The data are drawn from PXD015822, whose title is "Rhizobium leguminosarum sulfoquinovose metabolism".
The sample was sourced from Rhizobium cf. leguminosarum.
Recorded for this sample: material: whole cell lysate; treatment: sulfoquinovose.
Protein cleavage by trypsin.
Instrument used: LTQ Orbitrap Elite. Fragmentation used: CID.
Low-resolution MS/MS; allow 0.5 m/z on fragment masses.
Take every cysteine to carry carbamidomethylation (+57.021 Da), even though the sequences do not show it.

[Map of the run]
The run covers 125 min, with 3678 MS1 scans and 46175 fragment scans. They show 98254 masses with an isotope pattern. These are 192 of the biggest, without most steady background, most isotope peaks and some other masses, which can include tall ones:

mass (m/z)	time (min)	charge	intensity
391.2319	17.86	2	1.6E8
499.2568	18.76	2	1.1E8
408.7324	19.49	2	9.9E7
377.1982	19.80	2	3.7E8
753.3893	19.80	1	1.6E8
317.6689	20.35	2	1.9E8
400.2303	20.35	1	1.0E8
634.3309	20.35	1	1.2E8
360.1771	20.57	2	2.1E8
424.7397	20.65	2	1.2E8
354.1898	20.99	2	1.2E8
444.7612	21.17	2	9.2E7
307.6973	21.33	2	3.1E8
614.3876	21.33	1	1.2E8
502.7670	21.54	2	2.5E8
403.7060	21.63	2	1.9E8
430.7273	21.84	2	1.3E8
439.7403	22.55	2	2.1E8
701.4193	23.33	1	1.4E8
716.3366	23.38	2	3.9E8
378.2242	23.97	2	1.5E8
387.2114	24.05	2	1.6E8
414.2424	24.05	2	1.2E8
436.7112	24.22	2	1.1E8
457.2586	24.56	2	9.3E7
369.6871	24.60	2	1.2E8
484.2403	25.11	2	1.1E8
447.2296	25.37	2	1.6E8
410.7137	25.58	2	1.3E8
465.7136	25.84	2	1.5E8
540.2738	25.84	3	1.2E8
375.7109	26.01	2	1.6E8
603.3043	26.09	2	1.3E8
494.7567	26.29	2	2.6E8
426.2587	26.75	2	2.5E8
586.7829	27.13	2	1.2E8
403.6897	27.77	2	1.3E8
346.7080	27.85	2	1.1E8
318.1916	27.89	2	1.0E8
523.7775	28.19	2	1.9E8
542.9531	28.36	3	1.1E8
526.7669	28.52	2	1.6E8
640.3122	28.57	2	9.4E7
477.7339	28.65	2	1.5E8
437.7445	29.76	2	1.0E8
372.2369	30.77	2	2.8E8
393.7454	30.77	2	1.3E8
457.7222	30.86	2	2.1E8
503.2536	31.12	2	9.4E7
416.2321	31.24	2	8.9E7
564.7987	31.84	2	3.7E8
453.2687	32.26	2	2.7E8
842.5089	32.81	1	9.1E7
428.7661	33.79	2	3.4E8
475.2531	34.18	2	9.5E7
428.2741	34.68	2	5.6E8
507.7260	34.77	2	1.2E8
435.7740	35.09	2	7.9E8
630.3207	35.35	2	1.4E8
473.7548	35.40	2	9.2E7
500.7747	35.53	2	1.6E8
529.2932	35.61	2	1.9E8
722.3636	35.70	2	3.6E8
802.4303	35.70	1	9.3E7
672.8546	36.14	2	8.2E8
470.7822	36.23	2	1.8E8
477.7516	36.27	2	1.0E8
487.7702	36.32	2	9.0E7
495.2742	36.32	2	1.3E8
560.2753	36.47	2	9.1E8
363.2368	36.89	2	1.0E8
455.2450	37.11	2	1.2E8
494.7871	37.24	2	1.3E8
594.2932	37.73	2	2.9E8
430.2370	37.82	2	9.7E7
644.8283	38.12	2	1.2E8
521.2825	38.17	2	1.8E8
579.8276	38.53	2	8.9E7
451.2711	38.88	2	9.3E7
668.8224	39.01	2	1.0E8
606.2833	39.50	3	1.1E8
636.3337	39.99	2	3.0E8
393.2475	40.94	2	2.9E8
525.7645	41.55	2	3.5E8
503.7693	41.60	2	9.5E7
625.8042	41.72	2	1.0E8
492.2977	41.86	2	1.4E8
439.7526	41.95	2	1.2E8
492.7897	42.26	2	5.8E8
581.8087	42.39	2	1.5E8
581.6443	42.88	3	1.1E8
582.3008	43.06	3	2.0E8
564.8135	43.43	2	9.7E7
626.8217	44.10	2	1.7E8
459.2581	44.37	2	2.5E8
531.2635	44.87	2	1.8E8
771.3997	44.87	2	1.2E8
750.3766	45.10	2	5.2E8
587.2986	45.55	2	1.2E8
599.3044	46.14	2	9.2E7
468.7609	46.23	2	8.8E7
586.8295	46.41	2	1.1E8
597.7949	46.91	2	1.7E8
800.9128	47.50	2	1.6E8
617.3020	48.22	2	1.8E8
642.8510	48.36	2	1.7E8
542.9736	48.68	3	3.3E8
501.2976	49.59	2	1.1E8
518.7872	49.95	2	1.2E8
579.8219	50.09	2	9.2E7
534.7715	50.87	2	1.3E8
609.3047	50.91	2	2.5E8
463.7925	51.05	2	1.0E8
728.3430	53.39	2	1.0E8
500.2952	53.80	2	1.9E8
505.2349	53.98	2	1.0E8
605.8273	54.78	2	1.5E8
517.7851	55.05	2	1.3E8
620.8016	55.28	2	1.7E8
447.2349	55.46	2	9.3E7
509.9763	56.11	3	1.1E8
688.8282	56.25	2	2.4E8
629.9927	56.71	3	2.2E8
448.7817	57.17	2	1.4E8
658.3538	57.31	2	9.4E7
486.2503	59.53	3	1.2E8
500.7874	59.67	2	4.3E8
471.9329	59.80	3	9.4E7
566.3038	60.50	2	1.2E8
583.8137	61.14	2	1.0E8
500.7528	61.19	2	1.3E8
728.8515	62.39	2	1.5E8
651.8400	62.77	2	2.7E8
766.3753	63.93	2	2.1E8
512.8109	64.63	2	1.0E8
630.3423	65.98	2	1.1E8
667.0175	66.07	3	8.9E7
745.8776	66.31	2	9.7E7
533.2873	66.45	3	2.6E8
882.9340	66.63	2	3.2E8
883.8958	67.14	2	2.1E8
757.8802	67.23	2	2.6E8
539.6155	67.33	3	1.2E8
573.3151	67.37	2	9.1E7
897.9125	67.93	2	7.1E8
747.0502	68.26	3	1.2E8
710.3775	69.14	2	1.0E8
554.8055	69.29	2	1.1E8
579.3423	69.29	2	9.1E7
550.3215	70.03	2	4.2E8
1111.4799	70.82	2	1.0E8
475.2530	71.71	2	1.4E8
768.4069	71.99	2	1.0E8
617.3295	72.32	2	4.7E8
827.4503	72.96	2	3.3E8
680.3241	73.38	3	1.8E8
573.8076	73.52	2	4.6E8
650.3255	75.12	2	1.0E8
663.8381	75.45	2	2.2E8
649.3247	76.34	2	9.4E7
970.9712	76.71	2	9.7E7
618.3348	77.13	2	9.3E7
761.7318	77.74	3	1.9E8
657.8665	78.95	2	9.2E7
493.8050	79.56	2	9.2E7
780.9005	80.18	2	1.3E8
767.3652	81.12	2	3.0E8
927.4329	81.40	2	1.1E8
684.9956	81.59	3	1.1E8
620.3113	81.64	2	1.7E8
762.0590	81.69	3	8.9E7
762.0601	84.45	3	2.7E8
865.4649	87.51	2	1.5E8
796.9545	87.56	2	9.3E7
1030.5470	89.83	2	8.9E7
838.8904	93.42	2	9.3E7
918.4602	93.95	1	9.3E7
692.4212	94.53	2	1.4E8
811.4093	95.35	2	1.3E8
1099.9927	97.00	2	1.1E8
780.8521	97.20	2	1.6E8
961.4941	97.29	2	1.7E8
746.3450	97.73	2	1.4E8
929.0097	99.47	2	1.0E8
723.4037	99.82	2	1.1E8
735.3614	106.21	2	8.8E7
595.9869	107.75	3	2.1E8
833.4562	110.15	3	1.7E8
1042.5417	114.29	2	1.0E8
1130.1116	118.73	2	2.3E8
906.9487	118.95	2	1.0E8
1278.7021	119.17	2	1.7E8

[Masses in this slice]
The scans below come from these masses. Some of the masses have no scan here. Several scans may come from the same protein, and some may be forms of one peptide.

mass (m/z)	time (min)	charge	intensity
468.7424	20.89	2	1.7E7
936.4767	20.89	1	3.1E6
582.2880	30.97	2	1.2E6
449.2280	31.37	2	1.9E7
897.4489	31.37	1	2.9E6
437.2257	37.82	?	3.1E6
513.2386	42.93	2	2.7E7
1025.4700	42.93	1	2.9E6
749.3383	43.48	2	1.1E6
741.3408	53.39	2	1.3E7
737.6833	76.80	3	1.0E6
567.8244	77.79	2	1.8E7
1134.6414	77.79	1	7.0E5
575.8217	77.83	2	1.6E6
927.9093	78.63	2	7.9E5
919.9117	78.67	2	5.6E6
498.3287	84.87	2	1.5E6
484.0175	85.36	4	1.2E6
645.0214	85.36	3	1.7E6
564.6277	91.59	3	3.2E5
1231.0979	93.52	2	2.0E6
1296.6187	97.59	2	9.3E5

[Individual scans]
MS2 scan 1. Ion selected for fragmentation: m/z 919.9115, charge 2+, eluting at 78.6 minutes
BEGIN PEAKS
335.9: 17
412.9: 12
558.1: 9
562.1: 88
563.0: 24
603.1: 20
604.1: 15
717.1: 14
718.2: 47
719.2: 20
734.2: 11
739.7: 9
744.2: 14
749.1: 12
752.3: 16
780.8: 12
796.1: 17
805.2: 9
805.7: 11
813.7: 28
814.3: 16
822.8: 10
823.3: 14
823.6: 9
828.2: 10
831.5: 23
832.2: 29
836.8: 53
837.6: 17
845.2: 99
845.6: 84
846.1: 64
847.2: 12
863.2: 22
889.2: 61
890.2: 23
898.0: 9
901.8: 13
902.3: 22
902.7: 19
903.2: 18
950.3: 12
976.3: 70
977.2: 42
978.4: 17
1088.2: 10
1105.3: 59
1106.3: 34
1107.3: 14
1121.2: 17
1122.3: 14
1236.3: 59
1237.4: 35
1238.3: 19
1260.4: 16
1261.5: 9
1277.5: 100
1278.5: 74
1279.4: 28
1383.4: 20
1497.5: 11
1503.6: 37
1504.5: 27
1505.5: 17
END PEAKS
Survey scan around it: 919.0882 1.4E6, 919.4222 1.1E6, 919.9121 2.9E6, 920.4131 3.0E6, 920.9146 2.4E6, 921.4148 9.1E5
Peak annotations:
ion	m/z
y2	335.9
y4	562.1
y4 13C	563.0
b5	603.1
b6-NH3	717.1
y5	718.2
y5 13C	719.2
b6	734.2
y12++	749.1
b13++	752.3
y13++	813.7
y6	832.2
b14++ or b7-H2O	845.2
b7 or y14++	863.2
y7	889.2
y7 13C	890.2
b8	950.3
y8	976.3
y8 13C	977.2
y9	1105.3
y9 13C	1106.3
b10	1121.2
b10 13C	1122.3
y10	1236.3
y10 13C	1237.4
b11-NH3	1260.4
b11-NH3 13C	1261.5
b11	1277.5
b11 13C	1278.5
y11	1383.4
y12	1497.5
b13	1503.6
b13 13C	1504.5
Proposed sequence: IVENFMESGNRPEWM
Confidence in the match: secure

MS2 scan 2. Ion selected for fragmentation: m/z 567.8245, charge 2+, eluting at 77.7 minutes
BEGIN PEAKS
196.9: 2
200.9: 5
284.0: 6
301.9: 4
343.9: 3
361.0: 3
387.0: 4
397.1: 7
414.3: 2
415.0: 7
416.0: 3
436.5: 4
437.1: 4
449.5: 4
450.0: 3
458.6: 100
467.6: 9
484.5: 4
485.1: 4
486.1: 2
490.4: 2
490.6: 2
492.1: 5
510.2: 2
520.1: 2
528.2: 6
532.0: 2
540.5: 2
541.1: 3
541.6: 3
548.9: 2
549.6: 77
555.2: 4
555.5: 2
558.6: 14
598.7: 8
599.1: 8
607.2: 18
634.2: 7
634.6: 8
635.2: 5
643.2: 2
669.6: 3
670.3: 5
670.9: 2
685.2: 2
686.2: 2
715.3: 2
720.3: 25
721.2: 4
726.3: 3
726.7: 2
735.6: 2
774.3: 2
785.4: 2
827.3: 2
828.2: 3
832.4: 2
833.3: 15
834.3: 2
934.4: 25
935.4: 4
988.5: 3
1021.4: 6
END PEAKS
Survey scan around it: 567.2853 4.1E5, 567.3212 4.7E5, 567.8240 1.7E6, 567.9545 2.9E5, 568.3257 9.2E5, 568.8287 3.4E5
Peak annotations:
ion	m/z
b2	200.9
b3-H2O	284.0
y3	361.0
a4	387.0
b4-H2O	397.1
y8-H2O++	458.6
y8++	467.6
y4	492.1
b5-H2O	510.2
b5	528.2
precursor-H2O++	558.6
y5	607.2
b6	643.2
y6	720.3
y6 13C	721.2
b7	774.3
y7	833.3
y7 13C	834.3
y8	934.4
y8 13C	935.4
b9	988.5
y9	1021.4
Proposed sequence: ISTLLDMTLK
Confidence in the match: secure

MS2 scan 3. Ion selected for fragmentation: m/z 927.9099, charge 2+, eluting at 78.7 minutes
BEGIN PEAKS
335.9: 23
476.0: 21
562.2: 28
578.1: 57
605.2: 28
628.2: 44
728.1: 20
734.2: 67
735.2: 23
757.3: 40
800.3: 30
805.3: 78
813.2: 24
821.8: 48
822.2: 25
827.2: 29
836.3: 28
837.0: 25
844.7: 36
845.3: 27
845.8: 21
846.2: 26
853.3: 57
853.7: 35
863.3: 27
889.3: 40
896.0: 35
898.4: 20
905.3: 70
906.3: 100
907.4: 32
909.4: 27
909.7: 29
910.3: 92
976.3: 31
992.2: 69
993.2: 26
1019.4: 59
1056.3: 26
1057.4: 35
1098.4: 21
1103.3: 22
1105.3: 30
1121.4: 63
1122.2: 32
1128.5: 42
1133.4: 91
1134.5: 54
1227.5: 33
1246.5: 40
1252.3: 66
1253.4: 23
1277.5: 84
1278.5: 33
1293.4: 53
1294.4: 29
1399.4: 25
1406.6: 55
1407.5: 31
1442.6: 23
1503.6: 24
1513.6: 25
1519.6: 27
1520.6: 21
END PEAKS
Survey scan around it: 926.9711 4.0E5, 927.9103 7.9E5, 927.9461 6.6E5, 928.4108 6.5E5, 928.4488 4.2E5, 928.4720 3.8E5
Compared with scan 1, the neutral mass is about 16.00 Da heavier. The peaks in common include that scan's b11 and b13. Shifted by that mass: that scan's y4 to 578.1, y7 to 905.3, y8 to 992.2, y9 to 1121.4, y10 to 1252.3.
Peak annotations:
ion	m/z
y4	578.1
y5 or b6	734.2
y12++	757.3
y13++	821.8
b7-H2O	845.3
b7	863.3
y7	905.3
y8	992.2
y8 13C	993.2
y9-H2O or b10-H2O	1103.3
y9	1121.4
y10	1252.3
y10 13C	1253.4
b11	1277.5
b11 13C	1278.5
y11	1399.4
b13	1503.6
y12	1513.6
Proposed sequence: IVENFMESGNRPEWM(ox)
Confidence in the match: probable
Other contenders: IVENFMESGNRPEW(ox)M (outside chance)

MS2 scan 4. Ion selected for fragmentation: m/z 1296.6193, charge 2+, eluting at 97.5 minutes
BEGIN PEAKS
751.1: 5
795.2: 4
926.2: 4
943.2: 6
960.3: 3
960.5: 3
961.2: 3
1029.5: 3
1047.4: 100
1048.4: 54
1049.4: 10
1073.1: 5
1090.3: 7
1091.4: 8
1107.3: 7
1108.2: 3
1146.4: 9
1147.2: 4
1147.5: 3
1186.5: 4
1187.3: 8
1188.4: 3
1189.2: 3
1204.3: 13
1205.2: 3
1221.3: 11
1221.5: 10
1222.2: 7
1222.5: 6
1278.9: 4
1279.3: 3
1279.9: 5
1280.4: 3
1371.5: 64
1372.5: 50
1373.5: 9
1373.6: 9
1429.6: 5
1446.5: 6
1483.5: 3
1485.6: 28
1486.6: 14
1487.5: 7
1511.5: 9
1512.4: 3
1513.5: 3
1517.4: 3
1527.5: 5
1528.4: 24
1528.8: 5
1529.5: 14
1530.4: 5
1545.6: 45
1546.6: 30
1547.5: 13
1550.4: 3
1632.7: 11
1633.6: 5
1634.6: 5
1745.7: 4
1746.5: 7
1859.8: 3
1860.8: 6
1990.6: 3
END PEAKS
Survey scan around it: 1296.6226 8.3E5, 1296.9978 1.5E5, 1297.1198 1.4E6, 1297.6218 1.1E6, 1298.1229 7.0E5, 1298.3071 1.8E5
Peak annotations:
ion	m/z
y6	751.1
b8-NH3	943.2
b8	960.3
y9-H2O	1029.5
y9	1047.4
y9 13C	1048.4
b9-NH3	1090.3
b9	1107.3
b9 13C	1108.2
y10	1146.4
y10 13C	1147.2
b10-NH3	1204.3
b10-NH3 13C	1205.2
b10	1221.3
y12	1371.5
y12 13C	1372.5
b12-NH3	1429.6
b12	1446.5
y13	1485.6
y13 13C	1486.6
b13-H2O	1527.5
b13-NH3	1528.4
b13	1545.6
b13 13C	1546.6
y14	1632.7
y14 13C	1633.6
y15	1745.7
y16	1859.8
Proposed sequence: MNQEVMNLFNPQVPAQNFDSIR
Confidence in the match: probable

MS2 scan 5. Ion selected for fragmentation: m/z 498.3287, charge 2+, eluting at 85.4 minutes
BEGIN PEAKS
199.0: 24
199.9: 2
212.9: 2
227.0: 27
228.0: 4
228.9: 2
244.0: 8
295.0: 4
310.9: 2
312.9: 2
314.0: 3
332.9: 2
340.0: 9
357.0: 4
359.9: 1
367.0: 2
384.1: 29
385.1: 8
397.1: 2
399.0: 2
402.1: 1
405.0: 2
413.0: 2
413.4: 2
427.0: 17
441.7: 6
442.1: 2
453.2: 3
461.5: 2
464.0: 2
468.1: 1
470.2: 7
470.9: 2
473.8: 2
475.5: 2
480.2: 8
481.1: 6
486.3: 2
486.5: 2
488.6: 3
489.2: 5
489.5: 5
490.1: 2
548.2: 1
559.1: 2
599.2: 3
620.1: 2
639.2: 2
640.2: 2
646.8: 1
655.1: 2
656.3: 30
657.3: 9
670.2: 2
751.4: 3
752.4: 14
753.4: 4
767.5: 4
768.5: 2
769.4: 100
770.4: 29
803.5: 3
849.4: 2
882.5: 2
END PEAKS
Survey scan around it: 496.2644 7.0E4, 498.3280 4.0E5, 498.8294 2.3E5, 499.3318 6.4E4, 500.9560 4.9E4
Peak annotations:
ion	m/z
a2	199.0
b2	227.0
y2	244.0
b3 or y3-NH3	340.0
y3	357.0
b4	397.1
y8++	441.7
y4-NH3	453.2
y4	470.2
precursor-H2O++	489.2
y5	599.2
y6	656.3
y6 13C	657.3
y7-H2O	751.4
b7	752.4
b7 13C	753.4
y7	769.4
y7 13C	770.4
y8	882.5
Proposed sequence: LLIGELLPK
Confidence in the match: secure

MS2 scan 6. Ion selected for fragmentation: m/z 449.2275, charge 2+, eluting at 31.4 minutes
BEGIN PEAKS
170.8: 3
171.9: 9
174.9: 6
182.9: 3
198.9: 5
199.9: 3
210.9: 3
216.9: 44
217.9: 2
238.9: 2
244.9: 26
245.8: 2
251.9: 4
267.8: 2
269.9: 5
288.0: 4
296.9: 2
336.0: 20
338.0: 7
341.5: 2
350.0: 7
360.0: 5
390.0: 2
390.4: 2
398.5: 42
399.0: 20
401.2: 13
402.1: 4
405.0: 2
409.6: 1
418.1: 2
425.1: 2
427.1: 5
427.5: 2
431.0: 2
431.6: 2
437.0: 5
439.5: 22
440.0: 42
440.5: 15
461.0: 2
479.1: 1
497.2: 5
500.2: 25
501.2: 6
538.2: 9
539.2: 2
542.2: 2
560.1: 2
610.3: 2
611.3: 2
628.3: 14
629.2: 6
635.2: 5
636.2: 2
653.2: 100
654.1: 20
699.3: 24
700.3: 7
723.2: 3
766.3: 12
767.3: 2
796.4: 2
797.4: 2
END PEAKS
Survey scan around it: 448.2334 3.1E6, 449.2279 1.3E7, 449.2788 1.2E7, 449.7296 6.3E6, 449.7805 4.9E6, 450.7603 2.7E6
Peak annotations:
ion	m/z
y1	174.9
a2	216.9
b2	244.9
y2	338.0
b3	360.0
y3	437.0
precursor-H2O++	440.0
b4	461.0
y4	538.2
y4 13C	539.2
b5-H2O	542.2
y5-H2O	635.2
y5	653.2
y5 13C	654.1
b6	723.2
y6	766.3
y6 13C	767.3
Proposed sequence: MIDTVYR
Confidence in the match: secure

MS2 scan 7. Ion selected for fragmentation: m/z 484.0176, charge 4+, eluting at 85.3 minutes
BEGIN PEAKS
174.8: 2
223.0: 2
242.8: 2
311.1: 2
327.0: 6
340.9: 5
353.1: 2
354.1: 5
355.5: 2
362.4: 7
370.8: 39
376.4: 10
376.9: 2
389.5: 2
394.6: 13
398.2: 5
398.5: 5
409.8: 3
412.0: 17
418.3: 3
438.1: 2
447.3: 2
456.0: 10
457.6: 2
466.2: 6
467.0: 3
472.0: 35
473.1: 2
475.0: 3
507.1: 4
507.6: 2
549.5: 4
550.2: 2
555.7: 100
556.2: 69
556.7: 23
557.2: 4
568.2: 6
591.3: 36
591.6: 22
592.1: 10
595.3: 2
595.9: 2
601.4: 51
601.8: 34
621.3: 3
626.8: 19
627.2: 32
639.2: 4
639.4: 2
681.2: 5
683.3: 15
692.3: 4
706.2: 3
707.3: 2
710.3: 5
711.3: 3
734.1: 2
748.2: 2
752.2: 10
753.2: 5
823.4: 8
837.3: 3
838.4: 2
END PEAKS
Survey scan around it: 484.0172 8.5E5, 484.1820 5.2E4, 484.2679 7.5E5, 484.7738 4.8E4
Peak annotations:
ion	m/z
y9+++	370.8
b7++	376.4
y10+++	394.6
b8++	412.0
y12+++	456.0
b5-H2O	550.2
y9++	555.7
b5	568.2
y10++	591.3
y16+++	601.4
y11++	627.2
b6	681.2
y12++	683.3
y5	706.2
b7	752.2
b7 13C	753.2
b8	823.4
Proposed sequence: MGHIELAAPVAHIWFLK
Confidence in the match: secure

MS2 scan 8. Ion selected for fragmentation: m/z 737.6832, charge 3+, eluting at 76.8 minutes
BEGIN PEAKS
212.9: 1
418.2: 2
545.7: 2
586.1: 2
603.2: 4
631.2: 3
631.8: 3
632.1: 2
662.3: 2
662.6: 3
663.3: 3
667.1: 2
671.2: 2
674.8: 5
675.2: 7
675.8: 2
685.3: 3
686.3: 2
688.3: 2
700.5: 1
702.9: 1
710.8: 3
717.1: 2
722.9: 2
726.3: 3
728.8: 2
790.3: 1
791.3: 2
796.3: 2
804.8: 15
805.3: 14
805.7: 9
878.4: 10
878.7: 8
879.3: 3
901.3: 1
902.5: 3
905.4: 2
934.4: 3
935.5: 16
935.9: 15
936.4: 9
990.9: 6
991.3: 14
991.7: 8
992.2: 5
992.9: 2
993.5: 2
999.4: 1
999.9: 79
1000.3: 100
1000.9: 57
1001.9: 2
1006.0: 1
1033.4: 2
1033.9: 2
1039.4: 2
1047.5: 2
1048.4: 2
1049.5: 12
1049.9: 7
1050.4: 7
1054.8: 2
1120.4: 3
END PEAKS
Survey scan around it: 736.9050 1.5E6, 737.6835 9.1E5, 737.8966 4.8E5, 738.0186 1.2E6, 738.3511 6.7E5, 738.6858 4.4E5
Against scan 1, the neutral mass is about 372.22 Da heavier. The peaks in common include scan 1's b5. Moved by the same mass, divided by the ion's charge: scan 1's y4 to 934.4 (y7 here), y12++ to 935.5 (y15++ here).
Peak annotations:
ion	m/z
b5	603.2
y11++	674.8
y13++	804.8
y14++	878.4
y7	934.4
y15++	935.5
y16-NH3++	991.7
y16++	1000.3
y17++	1049.5
Proposed sequence: IVENFMESGNRPEWMIMK
Confidence in the match: secure

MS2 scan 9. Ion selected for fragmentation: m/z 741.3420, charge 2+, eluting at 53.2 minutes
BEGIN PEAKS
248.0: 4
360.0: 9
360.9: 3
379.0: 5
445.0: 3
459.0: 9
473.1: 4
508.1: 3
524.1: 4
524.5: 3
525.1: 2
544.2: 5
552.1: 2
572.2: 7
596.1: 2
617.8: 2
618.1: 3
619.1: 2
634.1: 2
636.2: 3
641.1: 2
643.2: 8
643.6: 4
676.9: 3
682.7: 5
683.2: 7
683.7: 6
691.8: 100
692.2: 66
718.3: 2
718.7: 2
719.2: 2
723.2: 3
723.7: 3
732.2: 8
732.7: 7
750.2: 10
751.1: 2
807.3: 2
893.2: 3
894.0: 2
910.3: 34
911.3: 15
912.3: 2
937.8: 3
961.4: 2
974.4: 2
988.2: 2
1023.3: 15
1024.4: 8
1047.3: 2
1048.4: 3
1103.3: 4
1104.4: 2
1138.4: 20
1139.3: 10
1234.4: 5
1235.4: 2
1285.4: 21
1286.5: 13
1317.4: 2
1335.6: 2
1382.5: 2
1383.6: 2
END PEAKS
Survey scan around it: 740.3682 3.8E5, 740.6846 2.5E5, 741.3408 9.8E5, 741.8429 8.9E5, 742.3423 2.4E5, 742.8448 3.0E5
Peak annotations:
ion	m/z
y2	248.0
y3	379.0
b4	459.0
y4	508.1
a5	544.2
b5	572.2
y5	636.2
y10++	643.2
y11-H2O++	682.7
y11++	691.8
y6	750.2
y6 13C	751.1
y7-NH3	893.2
y7	910.3
y7 13C	911.3
b8	974.4
y8	1023.3
y8 13C	1024.4
b9	1103.3
b9 13C	1104.4
y9	1138.4
y9 13C	1139.3
b10	1234.4
b10 13C	1235.4
y10	1285.4
y10 13C	1286.5
b11-H2O	1317.4
b11	1335.6
Proposed sequence: VPFDICNQEMTK
Confidence in the match: secure

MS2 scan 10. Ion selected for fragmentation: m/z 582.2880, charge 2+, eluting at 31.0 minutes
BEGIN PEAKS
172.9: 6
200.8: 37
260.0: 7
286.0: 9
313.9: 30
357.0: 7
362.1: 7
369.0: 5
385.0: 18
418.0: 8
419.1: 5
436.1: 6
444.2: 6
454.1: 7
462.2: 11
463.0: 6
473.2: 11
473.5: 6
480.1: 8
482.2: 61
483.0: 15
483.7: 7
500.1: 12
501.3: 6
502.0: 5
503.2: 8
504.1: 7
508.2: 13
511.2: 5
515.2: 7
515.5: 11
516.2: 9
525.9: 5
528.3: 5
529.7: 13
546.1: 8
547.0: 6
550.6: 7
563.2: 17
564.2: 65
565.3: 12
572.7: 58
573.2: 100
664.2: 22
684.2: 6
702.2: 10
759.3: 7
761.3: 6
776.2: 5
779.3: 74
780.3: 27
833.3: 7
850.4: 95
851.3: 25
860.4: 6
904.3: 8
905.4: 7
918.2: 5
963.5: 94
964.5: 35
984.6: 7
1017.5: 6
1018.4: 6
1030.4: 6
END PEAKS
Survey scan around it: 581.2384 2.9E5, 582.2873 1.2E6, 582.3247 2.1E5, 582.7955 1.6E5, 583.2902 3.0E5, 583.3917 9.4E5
Peak annotations:
ion	m/z
a2	172.9
b2	200.8
y2	260.0
a3	286.0
b3	313.9
b4	385.0
y4-H2O	444.2
y4	462.2
y9-H2O++	473.2
y9++	482.2
b5	500.1
y5-NH3	546.1
y5	563.2
precursor-H2O++	573.2
y6	664.2
b7-H2O	684.2
b7	702.2
y7	779.3
y7 13C	780.3
y8-NH3	833.3
y8	850.4
y8 13C	851.3
b9	904.3
y9	963.5
y9 13C	964.5
Proposed sequence: AELADTTSDLK
Confidence in the match: probable

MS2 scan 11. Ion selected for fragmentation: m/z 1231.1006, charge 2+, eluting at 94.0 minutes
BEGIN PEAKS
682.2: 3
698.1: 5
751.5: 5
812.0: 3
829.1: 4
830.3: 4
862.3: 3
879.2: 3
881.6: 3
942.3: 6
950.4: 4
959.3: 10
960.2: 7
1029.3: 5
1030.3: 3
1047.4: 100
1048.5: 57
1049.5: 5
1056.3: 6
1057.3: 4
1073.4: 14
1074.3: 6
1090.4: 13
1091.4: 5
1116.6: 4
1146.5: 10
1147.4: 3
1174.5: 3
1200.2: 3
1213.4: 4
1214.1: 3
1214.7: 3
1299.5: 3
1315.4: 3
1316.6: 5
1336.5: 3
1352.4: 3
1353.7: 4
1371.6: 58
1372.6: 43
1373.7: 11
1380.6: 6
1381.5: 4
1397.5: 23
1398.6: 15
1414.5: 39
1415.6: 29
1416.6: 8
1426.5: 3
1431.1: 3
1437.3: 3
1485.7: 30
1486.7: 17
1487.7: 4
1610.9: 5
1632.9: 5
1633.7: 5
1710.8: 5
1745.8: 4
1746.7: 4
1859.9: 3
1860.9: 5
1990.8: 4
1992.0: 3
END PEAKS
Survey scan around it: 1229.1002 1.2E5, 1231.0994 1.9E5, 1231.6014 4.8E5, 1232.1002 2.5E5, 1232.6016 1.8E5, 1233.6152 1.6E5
Relative to scan 4, this peptide measures about 131.04 Da lighter. Shared peaks include that scan's y9, y10, y12, y13, y14, y15 and y16. Shifted by that mass: that scan's b10 to 1090.4 (b9 here), b12 to 1315.4 (b11 here), b13 to 1414.5 (b12 here).
Peak annotations:
ion	m/z
y7-NH3	862.3
y8	950.4
b8-NH3	959.3
b8-NH3 13C	960.2
y9	1047.4
y9 13C	1048.5
b9-NH3	1073.4
b9-NH3 13C	1074.3
b9	1090.4
b9 13C	1091.4
y10	1146.5
y10 13C	1147.4
b11	1315.4
y12-H2O	1353.7
y12	1371.6
y12 13C	1372.6
b12-NH3	1397.5
b12-NH3 13C	1398.6
b12	1414.5
b12 13C	1415.6
y13	1485.7
y13 13C	1486.7
y14	1632.9
y14 13C	1633.7
b15	1710.8
y15	1745.8
y15 13C	1746.7
y16	1859.9
y17	1990.8
y17 13C	1992.0
Proposed sequence: NQEVMNLFNPQVPAQNFDSIR
Confidence in the match: secure

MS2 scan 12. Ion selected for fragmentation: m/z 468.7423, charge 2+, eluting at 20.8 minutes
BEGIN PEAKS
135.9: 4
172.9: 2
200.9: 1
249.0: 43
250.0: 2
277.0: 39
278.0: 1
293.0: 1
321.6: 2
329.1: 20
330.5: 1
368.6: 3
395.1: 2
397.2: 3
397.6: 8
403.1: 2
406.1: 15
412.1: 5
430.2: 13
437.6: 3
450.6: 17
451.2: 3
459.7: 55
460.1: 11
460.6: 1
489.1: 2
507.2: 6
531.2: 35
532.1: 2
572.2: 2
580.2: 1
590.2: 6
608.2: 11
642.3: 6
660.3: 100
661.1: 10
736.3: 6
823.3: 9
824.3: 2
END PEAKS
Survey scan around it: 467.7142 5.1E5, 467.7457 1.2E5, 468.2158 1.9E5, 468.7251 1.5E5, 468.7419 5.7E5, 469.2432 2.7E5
Peak annotations:
ion	m/z
imm. Y	135.9
a2	249.0
b2	277.0
y3	329.1
y7-H2O++	403.1
b3	406.1
y4	430.2
precursor-H2O++	459.7
b4-H2O	489.1
b4	507.2
y5	531.2
y5 13C	532.1
b5-H2O	590.2
b5	608.2
y6-H2O	642.3
y6	660.3
y6 13C	661.1
y7	823.3
y7 13C	824.3
Proposed sequence: IYETTPGR
Confidence in the match: probable

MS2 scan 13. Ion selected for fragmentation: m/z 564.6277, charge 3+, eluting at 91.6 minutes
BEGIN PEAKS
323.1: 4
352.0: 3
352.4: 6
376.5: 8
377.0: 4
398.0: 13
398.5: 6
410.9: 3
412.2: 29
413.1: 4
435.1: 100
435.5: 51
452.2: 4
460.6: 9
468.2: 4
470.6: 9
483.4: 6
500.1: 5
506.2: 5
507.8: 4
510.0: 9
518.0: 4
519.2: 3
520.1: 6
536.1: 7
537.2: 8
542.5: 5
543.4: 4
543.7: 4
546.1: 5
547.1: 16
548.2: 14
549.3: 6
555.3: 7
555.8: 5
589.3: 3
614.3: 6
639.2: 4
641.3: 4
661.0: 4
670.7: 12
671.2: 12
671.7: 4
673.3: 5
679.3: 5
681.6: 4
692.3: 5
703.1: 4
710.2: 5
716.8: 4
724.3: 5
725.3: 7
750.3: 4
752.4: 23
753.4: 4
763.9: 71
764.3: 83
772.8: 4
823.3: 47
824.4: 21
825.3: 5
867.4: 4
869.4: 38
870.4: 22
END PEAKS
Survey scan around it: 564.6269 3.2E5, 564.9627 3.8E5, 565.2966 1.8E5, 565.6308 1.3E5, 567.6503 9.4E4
Against scan 7, the neutral mass is about 241.18 Da lighter. Recurring here: scan 7's b8 and b8++. Moved by the same mass, divided by the ion's charge: scan 7's y9++ to 435.1 (y7++ here), y10++ to 470.6 (y8++ here).
Peak annotations:
ion	m/z
b8++	412.2
y7++	435.1
b9++	460.6
y8++	470.6
b10++ or b14+++	510.0
b13++	671.2
y5	673.3
b7 or y13++	752.4
b14++	764.3
b8	823.3
b8 13C	824.4
y7	869.4
y7 13C	870.4
Proposed sequence: MGHIELAAPVAHIWF
Confidence in the match: secure

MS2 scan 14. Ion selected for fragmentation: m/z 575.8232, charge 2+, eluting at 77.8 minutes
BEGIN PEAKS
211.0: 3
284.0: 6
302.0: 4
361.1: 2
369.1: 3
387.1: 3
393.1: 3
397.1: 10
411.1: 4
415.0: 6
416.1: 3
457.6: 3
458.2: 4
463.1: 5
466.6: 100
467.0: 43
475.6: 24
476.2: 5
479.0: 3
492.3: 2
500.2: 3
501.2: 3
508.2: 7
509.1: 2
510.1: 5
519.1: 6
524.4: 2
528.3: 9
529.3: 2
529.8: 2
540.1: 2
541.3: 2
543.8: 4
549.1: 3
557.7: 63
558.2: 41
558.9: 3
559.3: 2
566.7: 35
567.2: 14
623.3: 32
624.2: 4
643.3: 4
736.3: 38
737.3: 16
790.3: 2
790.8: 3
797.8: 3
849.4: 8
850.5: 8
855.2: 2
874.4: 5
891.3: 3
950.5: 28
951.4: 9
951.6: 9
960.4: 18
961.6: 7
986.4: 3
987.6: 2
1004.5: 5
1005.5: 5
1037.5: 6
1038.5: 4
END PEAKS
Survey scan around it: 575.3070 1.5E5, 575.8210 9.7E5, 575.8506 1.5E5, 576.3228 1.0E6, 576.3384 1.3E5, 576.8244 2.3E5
Against scan 2, this peptide measures about 16.00 Da heavier. The peaks in common include scan 2's b5, b6 and y3. Moved by the same mass: scan 2's b7 to 790.3, b9 to 1004.5, y4 to 508.2, y5 to 623.3, y6 to 736.3.
Peak annotations:
ion	m/z
b3	302.0
y3	361.1
b4-H2O	397.1
y8++	475.6
y4	508.2
y4 13C	509.1
b5	528.3
b5 13C	529.3
precursor-H2O++	566.7
y5	623.3
y5 13C	624.2
b6	643.3
y6	736.3
y6 13C	737.3
b7	790.3
y7	849.4
y8	950.5
y8 13C	951.4
b9-H2O	986.4
b9	1004.5
y9	1037.5
y9 13C	1038.5
Proposed sequence: ISTLLDM(ox)TLK
Confidence in the match: secure

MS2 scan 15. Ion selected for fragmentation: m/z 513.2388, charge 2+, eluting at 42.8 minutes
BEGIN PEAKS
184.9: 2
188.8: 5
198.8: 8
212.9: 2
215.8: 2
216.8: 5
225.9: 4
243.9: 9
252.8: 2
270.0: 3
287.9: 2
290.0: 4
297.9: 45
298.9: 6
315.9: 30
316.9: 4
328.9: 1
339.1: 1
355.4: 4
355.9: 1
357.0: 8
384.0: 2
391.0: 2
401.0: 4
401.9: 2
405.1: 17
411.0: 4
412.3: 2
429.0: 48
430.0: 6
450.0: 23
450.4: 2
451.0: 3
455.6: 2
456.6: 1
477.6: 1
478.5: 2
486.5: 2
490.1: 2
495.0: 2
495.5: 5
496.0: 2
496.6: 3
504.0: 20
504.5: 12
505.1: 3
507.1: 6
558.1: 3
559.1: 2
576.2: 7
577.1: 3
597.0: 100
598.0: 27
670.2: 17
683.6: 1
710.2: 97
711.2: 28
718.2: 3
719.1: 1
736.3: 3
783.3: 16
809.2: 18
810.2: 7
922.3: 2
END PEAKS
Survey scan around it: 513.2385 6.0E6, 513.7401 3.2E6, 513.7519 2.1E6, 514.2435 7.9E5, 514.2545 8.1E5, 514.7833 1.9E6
Peak annotations:
ion	m/z
a2	188.8
b2-H2O	198.8
y2	290.0
b3-H2O	297.9
b3	315.9
a4	401.0
y6++	405.1
b4-H2O	411.0
b4	429.0
b4 13C	430.0
y3	450.0
precursor-H2O++	504.0
b5-H2O	558.1
b5	576.2
b5 13C	577.1
y4	597.0
y4 13C	598.0
y5	710.2
y5 13C	711.2
b6-H2O	718.2
b6-H2O 13C	719.1
b6	736.3
y6	809.2
y6 13C	810.2
Proposed sequence: DTVIFCDR
Confidence in the match: secure

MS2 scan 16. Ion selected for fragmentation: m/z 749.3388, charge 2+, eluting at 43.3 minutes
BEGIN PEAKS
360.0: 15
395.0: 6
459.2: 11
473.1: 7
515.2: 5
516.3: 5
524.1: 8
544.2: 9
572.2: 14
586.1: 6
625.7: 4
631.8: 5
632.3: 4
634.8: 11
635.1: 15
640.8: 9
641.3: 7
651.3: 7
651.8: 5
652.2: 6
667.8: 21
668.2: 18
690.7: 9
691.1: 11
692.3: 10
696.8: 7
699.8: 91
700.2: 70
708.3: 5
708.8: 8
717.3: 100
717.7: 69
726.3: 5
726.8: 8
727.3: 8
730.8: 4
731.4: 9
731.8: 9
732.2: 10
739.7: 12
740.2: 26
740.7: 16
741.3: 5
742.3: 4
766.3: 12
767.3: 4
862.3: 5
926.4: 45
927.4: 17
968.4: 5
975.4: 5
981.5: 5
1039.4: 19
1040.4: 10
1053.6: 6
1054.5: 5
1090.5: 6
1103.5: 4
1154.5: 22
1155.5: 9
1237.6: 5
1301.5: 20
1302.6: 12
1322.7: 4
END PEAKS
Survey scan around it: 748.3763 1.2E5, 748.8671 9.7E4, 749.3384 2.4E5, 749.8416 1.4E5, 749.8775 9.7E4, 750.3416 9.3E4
Relative to scan 9, the neutral mass is about 15.99 Da heavier. The peaks in common include scan 9's b4, b5 and b9. Moved by the same mass: scan 9's y3 to 395.0, y4 to 524.1, y6 to 766.3, y7 to 926.4, y8 to 1039.4.
Peak annotations:
ion	m/z
y3	395.0
b4	459.2
y4	524.1
a5	544.2
b5	572.2
y10++	651.3
y11++	699.8
b6	732.2
precursor-H2O++	740.2
y6	766.3
y6 13C	767.3
y7	926.4
y7 13C	927.4
y8	1039.4
y8 13C	1040.4
b9	1103.5
y9	1154.5
y9 13C	1155.5
y10	1301.5
y10 13C	1302.6
Proposed sequence: VPFDICNQEM(ox)TK
Confidence in the match: secure

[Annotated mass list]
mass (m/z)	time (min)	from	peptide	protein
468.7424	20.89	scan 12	IYETTPGR	rpoC
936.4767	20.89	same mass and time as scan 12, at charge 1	IYETTPGR	rpoC
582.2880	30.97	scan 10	AELADTTSDLK	rpoC
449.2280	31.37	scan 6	MIDTVYR	rpoC
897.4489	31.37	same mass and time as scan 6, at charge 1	MIDTVYR	rpoC
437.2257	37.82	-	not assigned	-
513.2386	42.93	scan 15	DTVIFCDR	rpoC
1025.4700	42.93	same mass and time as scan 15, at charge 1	DTVIFCDR	rpoC
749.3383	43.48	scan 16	VPFDICNQEM(ox)TK	rpoC
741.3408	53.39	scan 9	VPFDICNQEMTK	rpoC
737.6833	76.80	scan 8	IVENFMESGNRPEWMIMK	rpoC
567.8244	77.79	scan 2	ISTLLDMTLK	rpoC
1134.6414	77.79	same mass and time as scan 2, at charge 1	ISTLLDMTLK	rpoC
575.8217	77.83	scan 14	ISTLLDM(ox)TLK	rpoC
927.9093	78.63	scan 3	IVENFMESGNRPEWM(ox) (site uncertain)	rpoC
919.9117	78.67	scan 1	IVENFMESGNRPEWM	rpoC
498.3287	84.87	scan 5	LLIGELLPK	rpoC
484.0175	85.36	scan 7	MGHIELAAPVAHIWFLK	rpoC
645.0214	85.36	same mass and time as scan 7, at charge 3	MGHIELAAPVAHIWFLK	rpoC
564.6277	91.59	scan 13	MGHIELAAPVAHIWF	rpoC
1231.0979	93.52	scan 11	NQEVMNLFNPQVPAQNFDSIR	rpoC
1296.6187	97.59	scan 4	MNQEVMNLFNPQVPAQNFDSIR	rpoC

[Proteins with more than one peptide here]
- Scans 1, 2, 3, 4, 5, 6, 7, 8, 9, 10, 11, 12, 13, 14, 15 and 16: 13 peptides of DNA-directed RNA polymerase subunit beta' (rpoC, A0A179BYT6, Rhizobium leguminosarum). These scans cover residues 1-22, 103-119, 125-134, 205-215, 225-242, 567-583, 587-598, 604-610 and 616-623 of its 1402 residues.